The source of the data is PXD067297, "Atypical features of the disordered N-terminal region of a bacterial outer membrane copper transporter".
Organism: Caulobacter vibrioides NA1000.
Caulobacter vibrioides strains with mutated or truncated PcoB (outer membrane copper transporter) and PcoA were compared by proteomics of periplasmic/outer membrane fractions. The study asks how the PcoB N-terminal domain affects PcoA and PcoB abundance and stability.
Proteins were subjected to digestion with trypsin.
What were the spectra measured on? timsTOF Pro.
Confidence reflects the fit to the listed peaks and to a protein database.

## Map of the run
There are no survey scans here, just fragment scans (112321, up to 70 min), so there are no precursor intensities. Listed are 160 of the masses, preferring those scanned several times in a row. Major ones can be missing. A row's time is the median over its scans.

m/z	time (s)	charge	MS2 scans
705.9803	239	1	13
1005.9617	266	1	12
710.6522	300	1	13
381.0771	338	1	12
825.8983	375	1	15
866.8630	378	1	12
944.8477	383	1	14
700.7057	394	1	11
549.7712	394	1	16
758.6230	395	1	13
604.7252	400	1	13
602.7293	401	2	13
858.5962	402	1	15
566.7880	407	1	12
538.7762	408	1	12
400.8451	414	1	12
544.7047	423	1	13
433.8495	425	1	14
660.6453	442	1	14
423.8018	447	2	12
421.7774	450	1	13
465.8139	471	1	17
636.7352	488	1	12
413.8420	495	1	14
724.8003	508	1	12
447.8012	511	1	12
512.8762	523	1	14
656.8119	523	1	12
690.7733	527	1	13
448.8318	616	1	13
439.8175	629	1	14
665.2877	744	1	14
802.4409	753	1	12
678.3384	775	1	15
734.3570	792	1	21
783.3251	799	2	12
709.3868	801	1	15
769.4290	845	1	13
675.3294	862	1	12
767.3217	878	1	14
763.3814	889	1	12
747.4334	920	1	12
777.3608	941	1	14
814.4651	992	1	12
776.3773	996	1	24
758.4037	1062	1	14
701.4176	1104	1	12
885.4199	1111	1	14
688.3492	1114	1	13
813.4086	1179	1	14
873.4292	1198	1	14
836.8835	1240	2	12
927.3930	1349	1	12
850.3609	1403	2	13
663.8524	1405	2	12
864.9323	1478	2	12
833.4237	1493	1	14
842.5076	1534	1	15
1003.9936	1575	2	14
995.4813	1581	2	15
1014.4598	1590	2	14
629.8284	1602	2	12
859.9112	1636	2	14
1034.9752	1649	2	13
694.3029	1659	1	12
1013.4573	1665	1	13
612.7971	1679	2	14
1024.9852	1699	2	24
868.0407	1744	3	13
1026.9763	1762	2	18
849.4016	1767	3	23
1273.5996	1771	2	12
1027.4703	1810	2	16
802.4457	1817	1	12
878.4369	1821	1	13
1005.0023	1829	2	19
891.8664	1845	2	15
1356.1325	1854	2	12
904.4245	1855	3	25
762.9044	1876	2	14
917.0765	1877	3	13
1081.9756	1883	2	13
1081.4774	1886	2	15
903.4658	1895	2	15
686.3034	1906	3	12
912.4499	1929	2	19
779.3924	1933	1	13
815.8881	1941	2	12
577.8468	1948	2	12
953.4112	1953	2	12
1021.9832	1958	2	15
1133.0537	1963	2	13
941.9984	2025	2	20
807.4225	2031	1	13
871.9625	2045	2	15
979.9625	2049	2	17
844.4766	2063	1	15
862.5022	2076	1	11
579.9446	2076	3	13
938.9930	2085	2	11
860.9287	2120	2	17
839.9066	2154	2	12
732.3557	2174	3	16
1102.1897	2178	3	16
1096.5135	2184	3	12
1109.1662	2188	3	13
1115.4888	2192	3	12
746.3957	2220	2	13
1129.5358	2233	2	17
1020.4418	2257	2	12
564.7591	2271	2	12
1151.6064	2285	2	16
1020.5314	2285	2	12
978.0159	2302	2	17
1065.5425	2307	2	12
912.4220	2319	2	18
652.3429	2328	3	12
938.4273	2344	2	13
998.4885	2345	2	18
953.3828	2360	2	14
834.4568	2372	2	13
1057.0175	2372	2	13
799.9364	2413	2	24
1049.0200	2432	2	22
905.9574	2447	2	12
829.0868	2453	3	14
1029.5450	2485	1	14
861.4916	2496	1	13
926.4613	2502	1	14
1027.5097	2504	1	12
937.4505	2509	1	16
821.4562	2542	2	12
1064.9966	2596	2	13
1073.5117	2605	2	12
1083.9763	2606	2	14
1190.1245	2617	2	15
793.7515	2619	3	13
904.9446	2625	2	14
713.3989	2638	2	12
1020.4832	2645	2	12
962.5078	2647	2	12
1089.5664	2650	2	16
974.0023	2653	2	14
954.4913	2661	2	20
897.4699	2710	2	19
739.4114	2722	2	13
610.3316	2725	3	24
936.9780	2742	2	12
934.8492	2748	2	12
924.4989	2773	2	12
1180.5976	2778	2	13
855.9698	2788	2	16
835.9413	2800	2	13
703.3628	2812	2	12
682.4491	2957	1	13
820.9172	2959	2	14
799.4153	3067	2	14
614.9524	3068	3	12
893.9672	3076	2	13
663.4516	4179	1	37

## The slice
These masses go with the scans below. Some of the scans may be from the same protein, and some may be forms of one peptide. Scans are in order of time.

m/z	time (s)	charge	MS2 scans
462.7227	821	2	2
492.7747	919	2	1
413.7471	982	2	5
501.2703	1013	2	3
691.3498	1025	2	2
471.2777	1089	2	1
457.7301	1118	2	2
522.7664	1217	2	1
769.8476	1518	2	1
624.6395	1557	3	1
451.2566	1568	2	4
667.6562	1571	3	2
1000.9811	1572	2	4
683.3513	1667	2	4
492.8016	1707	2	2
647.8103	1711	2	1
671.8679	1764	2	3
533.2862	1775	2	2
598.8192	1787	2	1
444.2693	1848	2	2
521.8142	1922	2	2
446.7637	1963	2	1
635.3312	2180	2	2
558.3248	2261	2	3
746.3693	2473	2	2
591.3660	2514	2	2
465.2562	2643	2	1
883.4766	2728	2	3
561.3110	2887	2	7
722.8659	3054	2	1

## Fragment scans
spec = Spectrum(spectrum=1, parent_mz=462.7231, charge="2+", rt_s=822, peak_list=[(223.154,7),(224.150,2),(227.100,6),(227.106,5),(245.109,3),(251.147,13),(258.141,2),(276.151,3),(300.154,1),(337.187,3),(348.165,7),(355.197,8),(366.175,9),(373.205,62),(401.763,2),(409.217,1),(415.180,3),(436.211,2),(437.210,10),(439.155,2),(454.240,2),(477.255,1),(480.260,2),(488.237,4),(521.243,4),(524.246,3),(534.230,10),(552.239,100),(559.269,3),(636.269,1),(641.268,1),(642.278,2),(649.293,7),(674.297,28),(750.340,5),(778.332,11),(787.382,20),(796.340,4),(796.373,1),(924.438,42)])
Shortlist:
- HLDADPEK, very high, 99%
Protein: Acyl carrier protein (acpP, B8GVP4)
Ion assignments: [(276.15, "y2"), (373.21, "y3"), (488.24, "y4"), (559.27, "y5"), (674.30, "y6"), (787.38, "y7"), (251.15, "b2"), (366.18, "b3"), (437.21, "b4"), (552.24, "b5"), (649.29, "b6"), (778.33, "b7"), (258.14, "y2-H2O"), (355.20, "y3-H2O"), (348.17, "b3-H2O"), (534.23, "b5-H2O"), (223.15, "a2"), (409.22, "a4"), (524.25, "a5"), (750.34, "a7"), (924.44, "parent"), (227.10, "int PE"), (300.15, "int LDA"), (415.18, "int LDAD")]

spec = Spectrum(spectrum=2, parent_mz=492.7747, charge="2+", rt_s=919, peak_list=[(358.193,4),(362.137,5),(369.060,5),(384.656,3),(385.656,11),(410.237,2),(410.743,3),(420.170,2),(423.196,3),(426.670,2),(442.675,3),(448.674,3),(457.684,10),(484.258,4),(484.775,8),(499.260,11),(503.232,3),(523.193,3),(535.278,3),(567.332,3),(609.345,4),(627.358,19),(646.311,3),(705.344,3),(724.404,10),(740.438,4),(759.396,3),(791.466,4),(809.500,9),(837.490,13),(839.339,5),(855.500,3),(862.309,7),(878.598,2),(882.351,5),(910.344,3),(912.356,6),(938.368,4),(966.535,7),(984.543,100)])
Shortlist:
- QRVDKPLE, high, 95%
Protein: 3-oxoacyl-[acyl-carrier-protein] synthase 1 (CCNA_03835, A0A0H3CCM3)
Ion assignments: [(358.19, "y3"), (499.26, "b4"), (627.36, "b5"), (724.40, "b6"), (837.49, "b7"), (609.35, "b5-H2O"), (410.74, "b7-NH3^2"), (809.50, "a7"), (484.26, "parent-NH3^2"), (984.54, "parent")]

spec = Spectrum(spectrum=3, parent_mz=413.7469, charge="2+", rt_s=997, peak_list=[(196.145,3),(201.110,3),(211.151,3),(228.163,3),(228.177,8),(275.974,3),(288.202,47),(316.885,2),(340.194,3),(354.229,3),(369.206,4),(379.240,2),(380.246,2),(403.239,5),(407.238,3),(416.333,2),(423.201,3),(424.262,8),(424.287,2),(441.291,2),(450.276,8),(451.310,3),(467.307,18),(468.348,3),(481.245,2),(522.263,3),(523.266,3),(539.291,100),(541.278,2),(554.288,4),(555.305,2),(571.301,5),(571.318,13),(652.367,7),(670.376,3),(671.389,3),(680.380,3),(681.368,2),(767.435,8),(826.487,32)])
Shortlist:
- RVPADLR, high, 95%
Protein: ATP-dependent protease ATPase subunit HslU (hslU, B8GW06)
Ion assignments: [(288.20, "y2"), (571.32, "y5"), (670.38, "y6"), (424.26, "b4"), (539.29, "b5"), (652.37, "b6"), (554.29, "y5-NH3"), (407.24, "b4-NH3"), (522.26, "b5-NH3"), (228.18, "a2"), (826.49, "parent")]

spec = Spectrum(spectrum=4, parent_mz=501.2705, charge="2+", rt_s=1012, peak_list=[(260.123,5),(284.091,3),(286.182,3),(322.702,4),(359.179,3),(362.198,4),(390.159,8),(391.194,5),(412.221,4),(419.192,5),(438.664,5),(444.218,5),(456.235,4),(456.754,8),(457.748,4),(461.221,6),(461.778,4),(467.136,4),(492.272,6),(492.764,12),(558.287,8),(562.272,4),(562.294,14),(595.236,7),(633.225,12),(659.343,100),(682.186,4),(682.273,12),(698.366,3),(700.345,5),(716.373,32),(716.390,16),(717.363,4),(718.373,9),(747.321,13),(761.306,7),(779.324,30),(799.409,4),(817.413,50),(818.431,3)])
Shortlist:
- ALTGPGSTAAR, moderate, 80%
- none of these, very low, 20%
Protein: ATP-dependent protease ATPase subunit HslU (hslU, B8GW06), if the peptide is right
Ion assignments: [(562.29, "y6"), (659.34, "y7"), (716.37, "y8"), (817.41, "y9"), (286.18, "b3"), (698.37, "y8-H2O"), (799.41, "y9-H2O"), (456.75, "y10-H2O^2"), (492.27, "parent-H2O^2"), (492.76, "parent-NH3^2"), (260.12, "int STA")]

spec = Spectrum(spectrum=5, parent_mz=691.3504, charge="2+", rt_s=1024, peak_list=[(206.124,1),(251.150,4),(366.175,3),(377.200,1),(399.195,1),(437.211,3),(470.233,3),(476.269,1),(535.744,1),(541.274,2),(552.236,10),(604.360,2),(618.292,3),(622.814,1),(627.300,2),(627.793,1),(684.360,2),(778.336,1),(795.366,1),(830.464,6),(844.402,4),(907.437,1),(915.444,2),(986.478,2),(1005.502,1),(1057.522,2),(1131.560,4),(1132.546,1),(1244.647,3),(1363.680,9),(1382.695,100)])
Compared with scan 1, this peptide measures about 457.25 Da heavier. Shared peaks include that scan's b2, b3, b4, b5 and b7. Shifted by that mass: that scan's y3 to 830.46 (y7 here), y6 to 1131.56 (y10 here), y7 to 1244.65 (y11 here).
Shortlist:
- HLDADPEKVTEK, very high, 99%
Protein: Acyl carrier protein (acpP, B8GVP4)
Ion assignments: [(377.20, "y3"), (476.27, "y4"), (604.36, "y5"), (830.46, "y7"), (1131.56, "y10"), (1244.65, "y11"), (622.81, "y11^2"), (251.15, "b2"), (366.18, "b3"), (437.21, "b4"), (552.24, "b5"), (778.34, "b7"), (1005.50, "b9"), (618.29, "b11^2")]

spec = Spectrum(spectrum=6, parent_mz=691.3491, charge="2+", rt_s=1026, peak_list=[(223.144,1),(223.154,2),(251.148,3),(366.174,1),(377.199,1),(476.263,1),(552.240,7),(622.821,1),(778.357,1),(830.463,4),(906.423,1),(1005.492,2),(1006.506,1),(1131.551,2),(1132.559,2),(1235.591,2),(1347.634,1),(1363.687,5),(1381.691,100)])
The same precursor as scan 5 and at about the same time. Shared peaks include scan 5's b3, b5, b9, y3, y4, y7, y10 and y11^2.
Shortlist:
- HLDADPEKVTEK, very high, 99%
Protein: Acyl carrier protein (acpP, B8GVP4)
Ion assignments: [(377.20, "y3"), (476.26, "y4"), (830.46, "y7"), (1131.55, "y10"), (622.82, "y11^2"), (251.15, "b2"), (366.17, "b3"), (552.24, "b5"), (906.42, "b8"), (1005.49, "b9"), (1235.59, "b11"), (223.15, "a2"), (1381.69, "parent"), (1132.56, "y10 iso1")]

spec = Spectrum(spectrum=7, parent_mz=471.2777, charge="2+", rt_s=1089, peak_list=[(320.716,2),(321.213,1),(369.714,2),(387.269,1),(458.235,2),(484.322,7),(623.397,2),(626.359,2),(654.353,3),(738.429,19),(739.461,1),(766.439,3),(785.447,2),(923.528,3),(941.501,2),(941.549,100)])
Shortlist:
- SVDRPVLR, very high, 99%
Protein: Lipoprotein (CCNA_01657, A0A0H3C8L9)
Ion assignments: [(387.27, "y3"), (484.32, "y4"), (320.72, "y5^2"), (458.24, "b4"), (654.35, "b6"), (623.40, "y5-NH3"), (738.43, "y6-NH3"), (369.71, "y6-NH3^2"), (626.36, "a6"), (941.55, "parent")]

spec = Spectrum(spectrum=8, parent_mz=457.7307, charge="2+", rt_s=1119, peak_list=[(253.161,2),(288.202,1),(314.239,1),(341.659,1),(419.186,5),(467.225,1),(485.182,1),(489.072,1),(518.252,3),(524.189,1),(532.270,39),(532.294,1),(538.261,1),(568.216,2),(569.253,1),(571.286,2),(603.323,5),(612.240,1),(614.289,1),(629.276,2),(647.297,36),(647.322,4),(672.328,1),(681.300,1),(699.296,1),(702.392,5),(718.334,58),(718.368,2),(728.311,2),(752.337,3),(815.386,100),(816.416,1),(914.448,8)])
Shortlist:
- VPADLRDE, very high, 99%
Protein: ATP-dependent protease ATPase subunit HslU (hslU, B8GW06)
Ion assignments: [(419.19, "y3"), (532.27, "y4"), (647.30, "y5"), (718.33, "y6"), (815.39, "y7"), (914.45, "parent")]

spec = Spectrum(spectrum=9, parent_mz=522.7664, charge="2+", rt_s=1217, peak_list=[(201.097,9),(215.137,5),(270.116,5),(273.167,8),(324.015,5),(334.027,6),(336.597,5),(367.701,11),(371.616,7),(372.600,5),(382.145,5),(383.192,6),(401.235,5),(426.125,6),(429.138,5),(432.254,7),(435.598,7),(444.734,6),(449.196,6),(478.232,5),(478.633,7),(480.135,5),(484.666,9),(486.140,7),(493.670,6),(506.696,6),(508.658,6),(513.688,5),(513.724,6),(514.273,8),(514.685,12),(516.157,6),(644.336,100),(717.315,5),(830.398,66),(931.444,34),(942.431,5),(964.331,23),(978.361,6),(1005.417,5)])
Shortlist:
- LTGEPDGLSR, high, 90%
Protein: Oxidoreductase (CCNA_01834, A0A0H3C977)
Ion assignments: [(432.25, "y4"), (644.34, "y6"), (830.40, "y8"), (931.44, "y9"), (215.14, "b2"), (383.19, "b4-H2O")]

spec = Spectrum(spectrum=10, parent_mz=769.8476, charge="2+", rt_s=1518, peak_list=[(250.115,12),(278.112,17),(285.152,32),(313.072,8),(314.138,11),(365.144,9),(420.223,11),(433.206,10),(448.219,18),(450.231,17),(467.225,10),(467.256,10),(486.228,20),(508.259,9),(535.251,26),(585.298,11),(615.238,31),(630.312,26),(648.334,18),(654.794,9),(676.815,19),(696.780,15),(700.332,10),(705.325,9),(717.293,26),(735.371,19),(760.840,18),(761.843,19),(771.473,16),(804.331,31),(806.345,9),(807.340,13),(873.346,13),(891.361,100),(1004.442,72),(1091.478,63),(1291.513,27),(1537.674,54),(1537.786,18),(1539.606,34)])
Shortlist:
- GINYSISSAC(cam)ATSAH, very high, 99%
Protein: 3-oxoacyl-[acyl-carrier-protein] synthase 1 (CCNA_03835, A0A0H3CCM3)
Ion assignments: [(486.23, "y5"), (717.29, "y7"), (804.33, "y8"), (891.36, "y9"), (1004.44, "y10"), (1091.48, "y11"), (285.15, "b3"), (448.22, "b4"), (535.25, "b5"), (648.33, "b6"), (735.37, "b7"), (873.35, "y9-H2O"), (420.22, "a4"), (760.84, "parent-H2O^2"), (278.11, "int NY"), (365.14, "int NYS")]

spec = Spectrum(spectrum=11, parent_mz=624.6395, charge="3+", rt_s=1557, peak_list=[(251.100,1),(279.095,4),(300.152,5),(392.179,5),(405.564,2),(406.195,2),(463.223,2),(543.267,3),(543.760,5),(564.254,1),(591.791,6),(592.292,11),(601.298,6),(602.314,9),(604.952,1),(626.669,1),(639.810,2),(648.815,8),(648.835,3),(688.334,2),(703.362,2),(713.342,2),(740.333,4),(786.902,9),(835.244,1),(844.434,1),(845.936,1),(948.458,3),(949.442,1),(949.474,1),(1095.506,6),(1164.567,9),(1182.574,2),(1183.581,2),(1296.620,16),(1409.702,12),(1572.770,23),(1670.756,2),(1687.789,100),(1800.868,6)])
Shortlist:
- AIDYLNPHGTSTPVGDSK, very high, 99%
Protein: 3-oxoacyl-[acyl-carrier-protein] synthase 1 (CCNA_03835, A0A0H3CCM3)
Ion assignments: [(406.20, "y4"), (602.31, "y6"), (703.36, "y7"), (948.46, "y10"), (543.27, "y11^2"), (1182.57, "y12"), (591.79, "y12^2"), (1296.62, "y13"), (648.82, "y13^2"), (1409.70, "y14"), (1572.77, "y15"), (1687.79, "y16"), (1800.87, "y17"), (300.15, "b3"), (463.22, "b4"), (1164.57, "y12-H2O"), (639.81, "y13-H2O^2"), (1670.76, "y16-NH3"), (251.10, "int DY-CO"), (279.10, "int DY"), (392.18, "int IDY"), (1183.58, "y12 iso1")]

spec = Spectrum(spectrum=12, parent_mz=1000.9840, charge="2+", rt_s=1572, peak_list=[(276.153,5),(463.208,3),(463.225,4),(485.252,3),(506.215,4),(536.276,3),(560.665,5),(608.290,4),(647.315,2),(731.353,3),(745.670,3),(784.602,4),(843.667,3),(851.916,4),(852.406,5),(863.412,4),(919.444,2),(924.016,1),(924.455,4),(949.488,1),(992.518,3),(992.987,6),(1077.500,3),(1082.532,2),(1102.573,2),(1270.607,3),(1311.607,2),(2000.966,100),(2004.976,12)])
Compared with scan 11, this peptide measures about 129.06 Da heavier. Shared peaks include that scan's b4. Moved by the same mass: that scan's y6 to 731.35 (y7 here), y10 to 1077.50 (y11 here), y12 to 1311.61 (y13 here).
Shortlist:
- AIDYLNPHGTSTPVGDSKE, high, 90%
Protein: 3-oxoacyl-[acyl-carrier-protein] synthase 1 (CCNA_03835, A0A0H3CCM3)
Ion assignments: [(276.15, "y2"), (731.35, "y7"), (919.44, "y9"), (1077.50, "y11"), (1311.61, "y13"), (463.23, "b4"), (924.46, "b8"), (1082.53, "b10"), (1270.61, "b12"), (863.41, "b17^2"), (647.32, "y13-H2O^2"), (2000.97, "parent")]

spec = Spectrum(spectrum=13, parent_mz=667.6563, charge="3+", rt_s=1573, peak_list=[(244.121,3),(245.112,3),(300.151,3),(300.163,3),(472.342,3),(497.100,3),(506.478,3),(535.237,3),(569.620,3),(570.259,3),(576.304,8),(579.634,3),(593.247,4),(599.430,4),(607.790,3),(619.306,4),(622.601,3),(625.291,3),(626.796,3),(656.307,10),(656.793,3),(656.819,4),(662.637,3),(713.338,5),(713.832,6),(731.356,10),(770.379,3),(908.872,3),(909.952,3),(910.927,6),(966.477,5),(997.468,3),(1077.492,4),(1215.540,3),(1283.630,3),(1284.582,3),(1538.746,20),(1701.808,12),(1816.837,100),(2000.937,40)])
Against scan 11, the neutral mass is about 129.05 Da heavier. Shared peaks include that scan's b3. Shifted by that mass, divided by the ion's charge: scan 11's y4 to 535.24 (y5 here), y6 to 731.36 (y7 here), y10 to 1077.49 (y11 here), y11^2 to 607.79 (y12^2 here), y12^2 to 656.31 (y13^2 here).
Shortlist:
- AIDYLNPHGTSTPVGDSKE, very high, 99%
Protein: 3-oxoacyl-[acyl-carrier-protein] synthase 1 (CCNA_03835, A0A0H3CCM3)
Ion assignments: [(535.24, "y5"), (731.36, "y7"), (1077.49, "y11"), (607.79, "y12^2"), (656.31, "y13^2"), (713.34, "y14^2"), (1538.75, "y15"), (1701.81, "y16"), (1816.84, "y17"), (300.15, "b3"), (576.30, "b5"), (770.38, "b7-NH3"), (626.80, "b12-H2O^2")]

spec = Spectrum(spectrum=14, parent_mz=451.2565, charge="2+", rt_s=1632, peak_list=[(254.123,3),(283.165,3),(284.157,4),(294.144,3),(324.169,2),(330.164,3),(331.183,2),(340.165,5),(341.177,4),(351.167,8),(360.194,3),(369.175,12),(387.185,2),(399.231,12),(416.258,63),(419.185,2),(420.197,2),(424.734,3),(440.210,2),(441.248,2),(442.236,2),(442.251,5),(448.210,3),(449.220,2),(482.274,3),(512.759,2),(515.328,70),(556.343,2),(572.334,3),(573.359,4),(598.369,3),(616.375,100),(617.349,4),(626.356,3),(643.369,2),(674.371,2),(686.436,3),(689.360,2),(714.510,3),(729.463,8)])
Shortlist:
- GDLTVGALR, very high, 99%
Protein: Lipoprotein (CCNA_01657, A0A0H3C8L9)
Ion assignments: [(416.26, "y4"), (515.33, "y5"), (616.38, "y6"), (729.46, "y7"), (387.19, "b4"), (399.23, "y4-NH3"), (598.37, "y6-H2O"), (369.18, "b4-H2O"), (442.25, "parent-H2O^2"), (330.16, "int DLT")]

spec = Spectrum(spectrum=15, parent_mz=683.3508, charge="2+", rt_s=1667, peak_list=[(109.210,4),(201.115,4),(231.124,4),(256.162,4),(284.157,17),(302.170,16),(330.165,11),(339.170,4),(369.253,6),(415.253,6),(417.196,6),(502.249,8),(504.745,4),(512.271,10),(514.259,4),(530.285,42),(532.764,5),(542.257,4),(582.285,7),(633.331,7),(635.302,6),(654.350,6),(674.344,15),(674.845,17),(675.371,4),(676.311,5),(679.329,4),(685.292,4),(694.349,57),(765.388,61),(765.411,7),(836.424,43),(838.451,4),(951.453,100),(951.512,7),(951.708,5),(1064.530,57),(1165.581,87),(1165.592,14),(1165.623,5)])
Shortlist:
- TVTIDAAYVQER, very high, 99%
Protein: ATP-dependent protease ATPase subunit HslU (hslU, B8GW06)
Ion assignments: [(694.35, "y5"), (765.39, "y6"), (836.42, "y7"), (951.45, "y8"), (1064.53, "y9"), (532.76, "y9^2"), (1165.58, "y10"), (302.17, "b3"), (415.25, "b4"), (530.29, "b5"), (514.26, "y4-NH3"), (284.16, "b3-H2O"), (512.27, "b5-H2O"), (654.35, "b7-H2O"), (674.34, "parent-H2O^2"), (674.85, "parent-NH3^2"), (330.17, "int TID")]

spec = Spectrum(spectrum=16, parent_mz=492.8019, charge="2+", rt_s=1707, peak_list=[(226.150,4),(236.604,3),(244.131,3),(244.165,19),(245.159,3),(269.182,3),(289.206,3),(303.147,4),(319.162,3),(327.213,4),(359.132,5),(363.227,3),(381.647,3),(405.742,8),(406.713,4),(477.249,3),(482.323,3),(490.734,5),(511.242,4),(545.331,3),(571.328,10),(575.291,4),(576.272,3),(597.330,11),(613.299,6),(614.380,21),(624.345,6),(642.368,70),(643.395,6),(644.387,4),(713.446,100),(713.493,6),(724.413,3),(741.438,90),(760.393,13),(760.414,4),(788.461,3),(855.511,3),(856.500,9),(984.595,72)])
Shortlist:
- RIGPFAVPK, high, 95%
Protein: 3-oxoacyl-[acyl-carrier-protein] synthase 1 (CCNA_03835, A0A0H3CCM3)
Ion assignments: [(244.17, "y2"), (327.21, "b3"), (571.33, "b5"), (642.37, "b6"), (741.44, "b7"), (724.41, "b7-NH3"), (713.45, "a7"), (984.60, "parent")]

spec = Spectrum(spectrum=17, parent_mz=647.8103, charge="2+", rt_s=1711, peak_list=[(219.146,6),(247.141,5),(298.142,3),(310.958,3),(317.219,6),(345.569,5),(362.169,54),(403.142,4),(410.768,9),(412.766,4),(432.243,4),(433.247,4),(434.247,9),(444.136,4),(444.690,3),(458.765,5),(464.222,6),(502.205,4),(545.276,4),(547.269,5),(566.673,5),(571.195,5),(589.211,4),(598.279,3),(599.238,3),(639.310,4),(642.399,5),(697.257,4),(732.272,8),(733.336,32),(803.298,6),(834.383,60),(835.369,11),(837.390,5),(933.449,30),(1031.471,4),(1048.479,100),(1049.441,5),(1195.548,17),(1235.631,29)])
Shortlist:
- VFDVTDADDAVK, very high, 99%
Protein: Enoyl-CoA hydratase (CCNA_00996, A0A0H3C8D1)
Ion assignments: [(317.22, "y3"), (432.24, "y4"), (547.27, "y5"), (733.34, "y7"), (834.38, "y8"), (933.45, "y9"), (1048.48, "y10"), (1195.55, "y11"), (598.28, "y11^2"), (247.14, "b2"), (362.17, "b3"), (1049.44, "b10"), (219.15, "a2"), (403.14, "int TDAD")]

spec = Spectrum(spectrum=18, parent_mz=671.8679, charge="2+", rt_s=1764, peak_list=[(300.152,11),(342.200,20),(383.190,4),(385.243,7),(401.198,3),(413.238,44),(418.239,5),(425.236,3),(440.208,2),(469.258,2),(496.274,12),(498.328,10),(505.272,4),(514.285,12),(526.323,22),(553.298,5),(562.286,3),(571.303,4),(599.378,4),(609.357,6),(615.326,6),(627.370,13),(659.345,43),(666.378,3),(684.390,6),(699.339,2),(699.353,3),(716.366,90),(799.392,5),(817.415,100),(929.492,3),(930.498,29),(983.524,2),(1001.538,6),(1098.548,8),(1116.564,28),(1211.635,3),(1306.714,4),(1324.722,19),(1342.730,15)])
Shortlist:
- ILDALTGPGSTAAR, very high, 99%
Protein: ATP-dependent protease ATPase subunit HslU (hslU, B8GW06)
Ion assignments: [(418.24, "y4"), (505.27, "y5"), (562.29, "y6"), (659.35, "y7"), (716.37, "y8"), (817.42, "y9"), (930.50, "y10"), (1001.54, "y11"), (1116.56, "y12"), (615.33, "y13^2"), (342.20, "b3"), (413.24, "b4"), (526.32, "b5"), (627.37, "b6"), (684.39, "b7"), (699.34, "y8-NH3"), (983.52, "y11-H2O"), (1098.55, "y12-H2O"), (1211.64, "y13-H2O"), (609.36, "b6-H2O"), (666.38, "b7-H2O"), (385.24, "a4"), (498.33, "a5"), (599.38, "a6"), (1342.73, "parent"), (300.15, "int LDA")]

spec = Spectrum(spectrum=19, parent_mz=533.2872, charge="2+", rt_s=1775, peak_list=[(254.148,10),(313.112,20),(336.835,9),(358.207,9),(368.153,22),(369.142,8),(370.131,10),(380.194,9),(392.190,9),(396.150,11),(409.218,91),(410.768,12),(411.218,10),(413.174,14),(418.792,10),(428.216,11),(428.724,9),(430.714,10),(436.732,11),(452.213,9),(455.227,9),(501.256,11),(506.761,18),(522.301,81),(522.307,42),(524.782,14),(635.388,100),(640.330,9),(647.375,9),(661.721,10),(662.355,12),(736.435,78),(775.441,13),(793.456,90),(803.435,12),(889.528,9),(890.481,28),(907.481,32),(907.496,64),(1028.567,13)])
Shortlist:
- GTNGTLIFSR, very high, 99%
Protein: 3-oxoacyl-[acyl-carrier-protein] synthase 1 (CCNA_03835, A0A0H3CCM3)
Ion assignments: [(409.22, "y3"), (522.30, "y4"), (635.39, "y5"), (736.44, "y6"), (793.46, "y7"), (907.50, "y8"), (392.19, "y3-NH3"), (775.44, "y7-H2O"), (890.48, "y8-NH3"), (313.11, "b4-NH3"), (413.17, "b5-H2O"), (640.33, "b7-NH3"), (524.78, "parent-NH3^2")]

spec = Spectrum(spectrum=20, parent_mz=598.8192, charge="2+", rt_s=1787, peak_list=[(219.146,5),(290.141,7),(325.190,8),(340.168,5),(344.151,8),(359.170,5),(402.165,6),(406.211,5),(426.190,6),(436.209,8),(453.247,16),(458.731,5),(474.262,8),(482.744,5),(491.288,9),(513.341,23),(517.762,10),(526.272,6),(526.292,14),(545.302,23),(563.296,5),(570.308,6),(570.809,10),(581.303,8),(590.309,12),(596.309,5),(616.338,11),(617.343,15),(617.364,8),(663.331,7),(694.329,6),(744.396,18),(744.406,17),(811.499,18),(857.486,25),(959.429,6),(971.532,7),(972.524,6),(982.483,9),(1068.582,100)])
Shortlist:
- GAPNLQAALADR, very high, 99%
Protein: Oxidoreductase (CCNA_01834, A0A0H3C977)
Ion assignments: [(290.14, "y2"), (474.26, "y4"), (545.30, "y5"), (616.34, "y6"), (744.40, "y7"), (857.49, "y8"), (971.53, "y9"), (1068.58, "y10"), (570.31, "y11^2"), (340.17, "b4"), (453.25, "b5"), (581.30, "b6"), (344.15, "y3-NH3"), (526.27, "y10-NH3^2"), (563.30, "b6-H2O"), (590.31, "parent-NH3^2")]

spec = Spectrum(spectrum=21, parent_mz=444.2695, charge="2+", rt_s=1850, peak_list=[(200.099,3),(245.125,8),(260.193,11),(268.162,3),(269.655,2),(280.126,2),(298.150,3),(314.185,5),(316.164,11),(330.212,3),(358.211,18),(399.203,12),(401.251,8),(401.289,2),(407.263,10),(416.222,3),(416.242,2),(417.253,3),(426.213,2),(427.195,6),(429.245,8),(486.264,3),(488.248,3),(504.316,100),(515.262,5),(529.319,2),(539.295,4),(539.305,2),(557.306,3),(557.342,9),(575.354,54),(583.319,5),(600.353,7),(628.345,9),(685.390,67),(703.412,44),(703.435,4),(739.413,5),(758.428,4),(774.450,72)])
Shortlist:
- LAQAPFLK, very high, 99%
Protein: ATP-dependent protease ATPase subunit HslU (hslU, B8GW06)
Ion assignments: [(260.19, "y2"), (407.26, "y3"), (504.32, "y4"), (575.35, "y5"), (703.41, "y6"), (774.45, "y7"), (628.35, "b6"), (600.35, "a6"), (316.16, "int APF"), (358.21, "int PFL"), (429.25, "int APFL")]

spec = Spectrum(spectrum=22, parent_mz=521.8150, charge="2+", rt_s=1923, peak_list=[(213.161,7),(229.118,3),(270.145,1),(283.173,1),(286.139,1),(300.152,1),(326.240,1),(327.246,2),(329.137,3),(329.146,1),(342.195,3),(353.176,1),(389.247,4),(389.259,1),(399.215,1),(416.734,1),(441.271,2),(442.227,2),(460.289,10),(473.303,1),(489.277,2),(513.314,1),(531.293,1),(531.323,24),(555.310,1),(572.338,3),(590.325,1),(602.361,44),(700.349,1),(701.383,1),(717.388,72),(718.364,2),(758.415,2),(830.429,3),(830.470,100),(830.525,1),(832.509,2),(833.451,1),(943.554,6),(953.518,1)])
Shortlist:
- VIIDAAAITR, very high, 99%
Protein: 3-oxoacyl-[acyl-carrier-protein] synthase 1 (CCNA_03835, A0A0H3CCM3)
Ion assignments: [(389.25, "y3"), (460.29, "y4"), (531.32, "y5"), (602.36, "y6"), (717.39, "y7"), (830.47, "y8"), (943.55, "y9"), (213.16, "b2"), (326.24, "b3"), (441.27, "b4"), (513.31, "y5-H2O"), (700.35, "y7-NH3"), (229.12, "int ID"), (300.15, "int IDA"), (329.15, "int DAAA")]

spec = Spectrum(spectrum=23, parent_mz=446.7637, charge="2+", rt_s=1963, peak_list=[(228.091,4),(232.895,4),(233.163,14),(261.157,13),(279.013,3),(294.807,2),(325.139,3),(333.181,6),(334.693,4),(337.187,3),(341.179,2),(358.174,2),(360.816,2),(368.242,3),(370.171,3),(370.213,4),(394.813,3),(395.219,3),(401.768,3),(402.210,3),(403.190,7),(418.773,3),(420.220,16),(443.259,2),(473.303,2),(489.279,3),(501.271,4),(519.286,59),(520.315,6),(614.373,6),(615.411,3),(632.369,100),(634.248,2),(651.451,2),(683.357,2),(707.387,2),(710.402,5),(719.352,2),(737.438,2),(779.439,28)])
Shortlist:
- LFLVSSAR, very high, 99%
Protein: Phosphohistidine phosphatase SixA (sixA, A0A0H3C5R5)
Ion assignments: [(420.22, "y4"), (519.29, "y5"), (632.37, "y6"), (779.44, "y7"), (261.16, "b2"), (402.21, "y4-H2O"), (403.19, "y4-NH3"), (501.27, "y5-H2O"), (233.16, "a2")]

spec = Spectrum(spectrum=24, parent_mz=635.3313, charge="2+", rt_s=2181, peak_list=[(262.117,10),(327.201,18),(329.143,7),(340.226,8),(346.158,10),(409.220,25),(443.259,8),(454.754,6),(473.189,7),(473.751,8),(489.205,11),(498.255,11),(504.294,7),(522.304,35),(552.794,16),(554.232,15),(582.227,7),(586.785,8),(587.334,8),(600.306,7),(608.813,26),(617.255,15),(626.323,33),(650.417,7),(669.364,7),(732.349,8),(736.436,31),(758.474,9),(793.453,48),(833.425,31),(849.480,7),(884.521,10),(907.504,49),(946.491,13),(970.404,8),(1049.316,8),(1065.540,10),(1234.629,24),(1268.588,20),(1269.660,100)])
Compared with scan 19, this peptide measures about 204.09 Da heavier. The peaks in common include scan 19's y3, y4, y6, y7 and y8.
Shortlist:
- FGGTNGTLIFSR, very high, 99%
Protein: 3-oxoacyl-[acyl-carrier-protein] synthase 1 (CCNA_03835, A0A0H3CCM3)
Ion assignments: [(409.22, "y3"), (522.30, "y4"), (736.44, "y6"), (793.45, "y7"), (907.50, "y8"), (262.12, "b3"), (504.29, "y4-H2O"), (552.79, "y11-H2O^2"), (626.32, "parent-H2O^2"), (1269.66, "parent")]

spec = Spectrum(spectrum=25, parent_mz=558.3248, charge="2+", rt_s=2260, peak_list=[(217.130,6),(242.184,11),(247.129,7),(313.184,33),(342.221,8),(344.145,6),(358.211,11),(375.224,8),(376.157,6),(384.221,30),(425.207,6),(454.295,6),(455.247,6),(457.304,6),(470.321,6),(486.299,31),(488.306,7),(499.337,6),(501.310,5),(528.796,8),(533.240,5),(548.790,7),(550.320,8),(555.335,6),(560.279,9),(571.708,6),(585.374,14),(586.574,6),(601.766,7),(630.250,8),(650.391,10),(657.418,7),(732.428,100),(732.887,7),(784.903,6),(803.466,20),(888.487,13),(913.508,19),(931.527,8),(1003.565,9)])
Against scan 21, the neutral mass is about 228.11 Da heavier. Shifted by that mass: scan 21's y2 to 488.31 (y4 here), y4 to 732.43 (y6 here), y5 to 803.47 (y7 here), y6 to 931.53 (y8 here).
Shortlist:
- LAQAPFLKVE, very high, 99%
Protein: ATP-dependent protease ATPase subunit HslU (hslU, B8GW06)
Ion assignments: [(247.13, "y2"), (375.22, "y3"), (488.31, "y4"), (732.43, "y6"), (803.47, "y7"), (931.53, "y8"), (313.18, "b3"), (384.22, "b4"), (913.51, "y8-H2O"), (242.18, "int LK"), (358.21, "int PFL"), (585.37, "int PFLKV")]

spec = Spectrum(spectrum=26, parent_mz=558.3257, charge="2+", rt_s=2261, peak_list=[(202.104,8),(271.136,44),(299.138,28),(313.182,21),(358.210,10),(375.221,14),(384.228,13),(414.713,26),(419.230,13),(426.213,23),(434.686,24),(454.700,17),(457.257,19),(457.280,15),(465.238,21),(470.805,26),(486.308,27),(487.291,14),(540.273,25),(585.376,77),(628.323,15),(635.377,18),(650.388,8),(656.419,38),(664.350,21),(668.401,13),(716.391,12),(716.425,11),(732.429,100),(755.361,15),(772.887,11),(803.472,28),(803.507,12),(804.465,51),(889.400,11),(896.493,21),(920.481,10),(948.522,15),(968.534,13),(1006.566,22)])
Same precursor as scan 25 and at about the same time. Shared peaks include that scan's b3, b4, y3, y6 and y7.
Shortlist:
- LAQAPFLKVE, moderate, 65%
- none of these, very low, 35%
Protein: ATP-dependent protease ATPase subunit HslU (hslU, B8GW06), if the peptide is right
Ion assignments: [(375.22, "y3"), (635.38, "y5"), (732.43, "y6"), (803.47, "y7"), (313.18, "b3"), (384.23, "b4"), (358.21, "y6-NH3^2"), (457.26, "y8-H2O^2"), (486.31, "int PFLK"), (585.38, "int PFLKV")]

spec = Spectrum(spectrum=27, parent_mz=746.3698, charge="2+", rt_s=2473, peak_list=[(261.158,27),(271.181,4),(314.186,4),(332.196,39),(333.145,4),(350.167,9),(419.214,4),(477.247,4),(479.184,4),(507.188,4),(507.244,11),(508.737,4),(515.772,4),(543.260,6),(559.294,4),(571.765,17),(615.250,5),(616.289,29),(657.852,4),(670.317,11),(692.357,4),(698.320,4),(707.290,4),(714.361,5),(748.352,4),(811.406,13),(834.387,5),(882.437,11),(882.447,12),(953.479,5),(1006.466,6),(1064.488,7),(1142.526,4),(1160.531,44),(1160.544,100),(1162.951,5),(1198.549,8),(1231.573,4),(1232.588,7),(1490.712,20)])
Shortlist:
- FLAPGTAYAHIAME, moderate, 70%
- none of these, very low, 30%
Protein: 3-oxoacyl-[acyl-carrier-protein] synthase 1 (CCNA_03835, A0A0H3CCM3), if the peptide is right
Ion assignments: [(834.39, "y7"), (1006.47, "y9"), (1160.54, "y11"), (1231.57, "y12"), (616.29, "y12^2"), (261.16, "b2"), (332.20, "b3"), (1142.53, "y11-H2O"), (571.77, "y11-H2O^2"), (314.19, "b3-H2O")]

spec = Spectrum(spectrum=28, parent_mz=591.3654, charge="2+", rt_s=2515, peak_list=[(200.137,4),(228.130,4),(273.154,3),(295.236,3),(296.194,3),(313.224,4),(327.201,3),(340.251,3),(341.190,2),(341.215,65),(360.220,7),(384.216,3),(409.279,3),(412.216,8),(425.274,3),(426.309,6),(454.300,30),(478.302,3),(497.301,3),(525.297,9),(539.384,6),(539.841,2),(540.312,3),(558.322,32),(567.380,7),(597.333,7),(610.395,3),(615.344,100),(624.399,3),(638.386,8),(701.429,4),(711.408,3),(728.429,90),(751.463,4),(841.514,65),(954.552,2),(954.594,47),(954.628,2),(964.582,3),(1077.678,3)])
Shortlist:
- NILLIGPTGVGK, very high, 99%
Protein: ATP-dependent protease ATPase subunit HslU (hslU, B8GW06)
Ion assignments: [(360.22, "y4"), (558.32, "y6"), (615.34, "y7"), (728.43, "y8"), (841.51, "y9"), (954.59, "y10"), (228.13, "b2"), (341.22, "b3"), (454.30, "b4"), (567.38, "b5"), (624.40, "b6"), (540.31, "y6-H2O"), (597.33, "y7-H2O"), (711.41, "y8-NH3"), (200.14, "a2"), (313.22, "a3"), (412.22, "int PTGVG")]

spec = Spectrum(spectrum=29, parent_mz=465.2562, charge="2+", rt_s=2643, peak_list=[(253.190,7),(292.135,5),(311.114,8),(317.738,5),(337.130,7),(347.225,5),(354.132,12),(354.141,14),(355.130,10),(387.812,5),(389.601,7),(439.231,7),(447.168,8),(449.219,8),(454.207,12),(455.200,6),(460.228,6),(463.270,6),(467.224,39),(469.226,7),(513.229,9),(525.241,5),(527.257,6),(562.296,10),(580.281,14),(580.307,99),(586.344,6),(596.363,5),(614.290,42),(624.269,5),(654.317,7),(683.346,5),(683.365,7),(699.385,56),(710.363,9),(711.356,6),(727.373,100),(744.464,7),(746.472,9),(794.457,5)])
Shortlist:
- TDHILFIA, high, 90%
Protein: ATP-dependent protease ATPase subunit HslU (hslU, B8GW06)
Ion assignments: [(354.14, "b3"), (467.22, "b4"), (580.31, "b5"), (727.37, "b6"), (449.22, "b4-H2O"), (562.30, "b5-H2O"), (439.23, "a4"), (699.39, "a6")]

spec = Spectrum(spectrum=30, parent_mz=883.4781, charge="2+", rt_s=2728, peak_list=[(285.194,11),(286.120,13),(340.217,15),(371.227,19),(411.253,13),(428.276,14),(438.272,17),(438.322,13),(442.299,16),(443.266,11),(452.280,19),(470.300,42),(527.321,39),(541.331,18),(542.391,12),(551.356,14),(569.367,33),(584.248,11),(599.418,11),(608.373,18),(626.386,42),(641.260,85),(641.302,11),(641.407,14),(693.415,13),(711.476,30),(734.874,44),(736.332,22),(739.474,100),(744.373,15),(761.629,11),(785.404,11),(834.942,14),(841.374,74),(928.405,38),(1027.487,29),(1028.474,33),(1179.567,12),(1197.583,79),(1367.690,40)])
Shortlist:
- VVVTGLGIVSSIGNNAHE, very high, 99%
Protein: 3-oxoacyl-[acyl-carrier-protein] synthase 1 (CCNA_03835, A0A0H3CCM3)
Ion assignments: [(584.25, "y5"), (641.26, "y6"), (841.37, "y8"), (928.41, "y9"), (1027.49, "y10"), (1197.58, "y12"), (1367.69, "y14"), (734.87, "y15^2"), (569.37, "b6"), (626.39, "b7"), (739.47, "b8"), (736.33, "y7-H2O"), (1179.57, "y12-H2O"), (438.27, "b5-H2O"), (551.36, "b6-H2O"), (608.37, "b7-H2O"), (711.48, "a8"), (371.23, "int VTGL")]

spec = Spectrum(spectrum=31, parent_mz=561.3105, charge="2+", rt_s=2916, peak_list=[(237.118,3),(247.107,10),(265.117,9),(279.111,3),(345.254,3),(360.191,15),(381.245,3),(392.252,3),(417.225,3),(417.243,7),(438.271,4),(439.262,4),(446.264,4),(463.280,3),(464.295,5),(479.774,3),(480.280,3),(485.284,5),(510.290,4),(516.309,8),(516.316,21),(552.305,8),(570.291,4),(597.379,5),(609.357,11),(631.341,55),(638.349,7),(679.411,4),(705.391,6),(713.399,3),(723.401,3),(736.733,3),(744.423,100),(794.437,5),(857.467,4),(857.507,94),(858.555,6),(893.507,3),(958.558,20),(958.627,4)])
Shortlist: no reliable match

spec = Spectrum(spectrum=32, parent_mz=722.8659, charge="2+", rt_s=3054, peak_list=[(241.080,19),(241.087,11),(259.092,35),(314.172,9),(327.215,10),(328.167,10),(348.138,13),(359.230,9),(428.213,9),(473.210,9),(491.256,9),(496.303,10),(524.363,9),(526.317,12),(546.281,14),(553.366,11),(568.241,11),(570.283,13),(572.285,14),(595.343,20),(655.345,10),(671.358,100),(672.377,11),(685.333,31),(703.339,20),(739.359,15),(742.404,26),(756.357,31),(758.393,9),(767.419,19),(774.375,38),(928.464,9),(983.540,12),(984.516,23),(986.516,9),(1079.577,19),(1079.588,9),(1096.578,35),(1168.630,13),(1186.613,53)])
Shortlist:
- TTVSGAWAPLIAEE, high, 90%
Protein: ATP-dependent protease ATPase subunit HslU (hslU, B8GW06)
Ion assignments: [(348.14, "y3"), (671.36, "y6"), (928.46, "y8"), (703.34, "b7"), (774.38, "b8"), (984.52, "b10"), (1168.63, "b12"), (259.09, "y2-H2O"), (428.21, "b5-H2O"), (685.33, "b7-H2O"), (756.36, "b8-H2O"), (1079.59, "b11-H2O"), (314.17, "int IAE")]

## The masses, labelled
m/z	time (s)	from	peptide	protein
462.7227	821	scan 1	HLDADPEK	acpP
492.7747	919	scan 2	QRVDKPLE	3-oxoacyl-[acyl-carrier-protein] synthase 1 (A0A0H3CCM3)
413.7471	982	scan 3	RVPADLR	hslU
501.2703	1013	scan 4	ALTGPGSTAAR (uncertain)	hslU, if the peptide is right
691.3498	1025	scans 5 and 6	HLDADPEKVTEK	acpP
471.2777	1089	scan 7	SVDRPVLR	Lipoprotein (A0A0H3C8L9)
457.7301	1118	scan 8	VPADLRDE	hslU
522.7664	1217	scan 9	LTGEPDGLSR	Oxidoreductase (A0A0H3C977)
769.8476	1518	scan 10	GINYSISSAC(cam)ATSAH	3-oxoacyl-[acyl-carrier-protein] synthase 1 (A0A0H3CCM3)
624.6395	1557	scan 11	AIDYLNPHGTSTPVGDSK	3-oxoacyl-[acyl-carrier-protein] synthase 1 (A0A0H3CCM3)
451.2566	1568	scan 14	GDLTVGALR	Lipoprotein (A0A0H3C8L9)
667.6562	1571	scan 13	AIDYLNPHGTSTPVGDSKE	3-oxoacyl-[acyl-carrier-protein] synthase 1 (A0A0H3CCM3)
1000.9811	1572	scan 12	AIDYLNPHGTSTPVGDSKE	3-oxoacyl-[acyl-carrier-protein] synthase 1 (A0A0H3CCM3)
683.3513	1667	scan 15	TVTIDAAYVQER	hslU
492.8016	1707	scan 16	RIGPFAVPK	3-oxoacyl-[acyl-carrier-protein] synthase 1 (A0A0H3CCM3)
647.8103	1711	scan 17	VFDVTDADDAVK	Enoyl-CoA hydratase (A0A0H3C8D1)
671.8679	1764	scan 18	ILDALTGPGSTAAR	hslU
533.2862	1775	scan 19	GTNGTLIFSR	3-oxoacyl-[acyl-carrier-protein] synthase 1 (A0A0H3CCM3)
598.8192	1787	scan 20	GAPNLQAALADR	Oxidoreductase (A0A0H3C977)
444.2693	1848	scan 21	LAQAPFLK	hslU
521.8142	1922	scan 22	VIIDAAAITR	3-oxoacyl-[acyl-carrier-protein] synthase 1 (A0A0H3CCM3)
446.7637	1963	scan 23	LFLVSSAR	sixA
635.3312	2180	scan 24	FGGTNGTLIFSR	3-oxoacyl-[acyl-carrier-protein] synthase 1 (A0A0H3CCM3)
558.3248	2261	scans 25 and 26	LAQAPFLKVE	hslU
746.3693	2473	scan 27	FLAPGTAYAHIAME (uncertain)	3-oxoacyl-[acyl-carrier-protein] synthase 1 (A0A0H3CCM3), if the peptide is right
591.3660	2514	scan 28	NILLIGPTGVGK	hslU
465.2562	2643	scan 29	TDHILFIA	hslU
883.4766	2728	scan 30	VVVTGLGIVSSIGNNAHE	3-oxoacyl-[acyl-carrier-protein] synthase 1 (A0A0H3CCM3)
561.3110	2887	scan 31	not assigned	-
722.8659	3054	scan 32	TTVSGAWAPLIAEE	hslU

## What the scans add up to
- Scans 1, 5 and 6: 2 peptides of Acyl carrier protein (acpP, B8GVP4). These scans cover residues 15-26 of its 78 residues.
- Scans 2, 10, 11, 12, 13, 16, 19, 22, 24 and 30: 9 peptides of 3-oxoacyl-[acyl-carrier-protein] synthase 1 (CCNA_03835, A0A0H3CCM3). These scans cover residues 4-21, 111-120, 126-134, 152-166, 290-308, 375-382 and 391-402 of its 403 residues. Scan 27 may belong here too.
- Scans 3, 8, 15, 18, 21, 25, 28, 29 and 32: 9 peptides of ATP-dependent protease ATPase subunit HslU (hslU, B8GW06). These scans cover residues 39-47, 52-63, 73-82, 131-144, 203-216, 286-293 and 404-415 of its 430 residues. Scans 4 and 26 may belong here too.
- Scans 7 and 14: 2 peptides of Lipoprotein (CCNA_01657, A0A0H3C8L9). These scans cover residues 186-202 of its 214 residues.
- Scans 9 and 20: 2 peptides of Oxidoreductase (CCNA_01834, A0A0H3C977). These scans cover residues 124-135 and 172-181 of its 840 residues.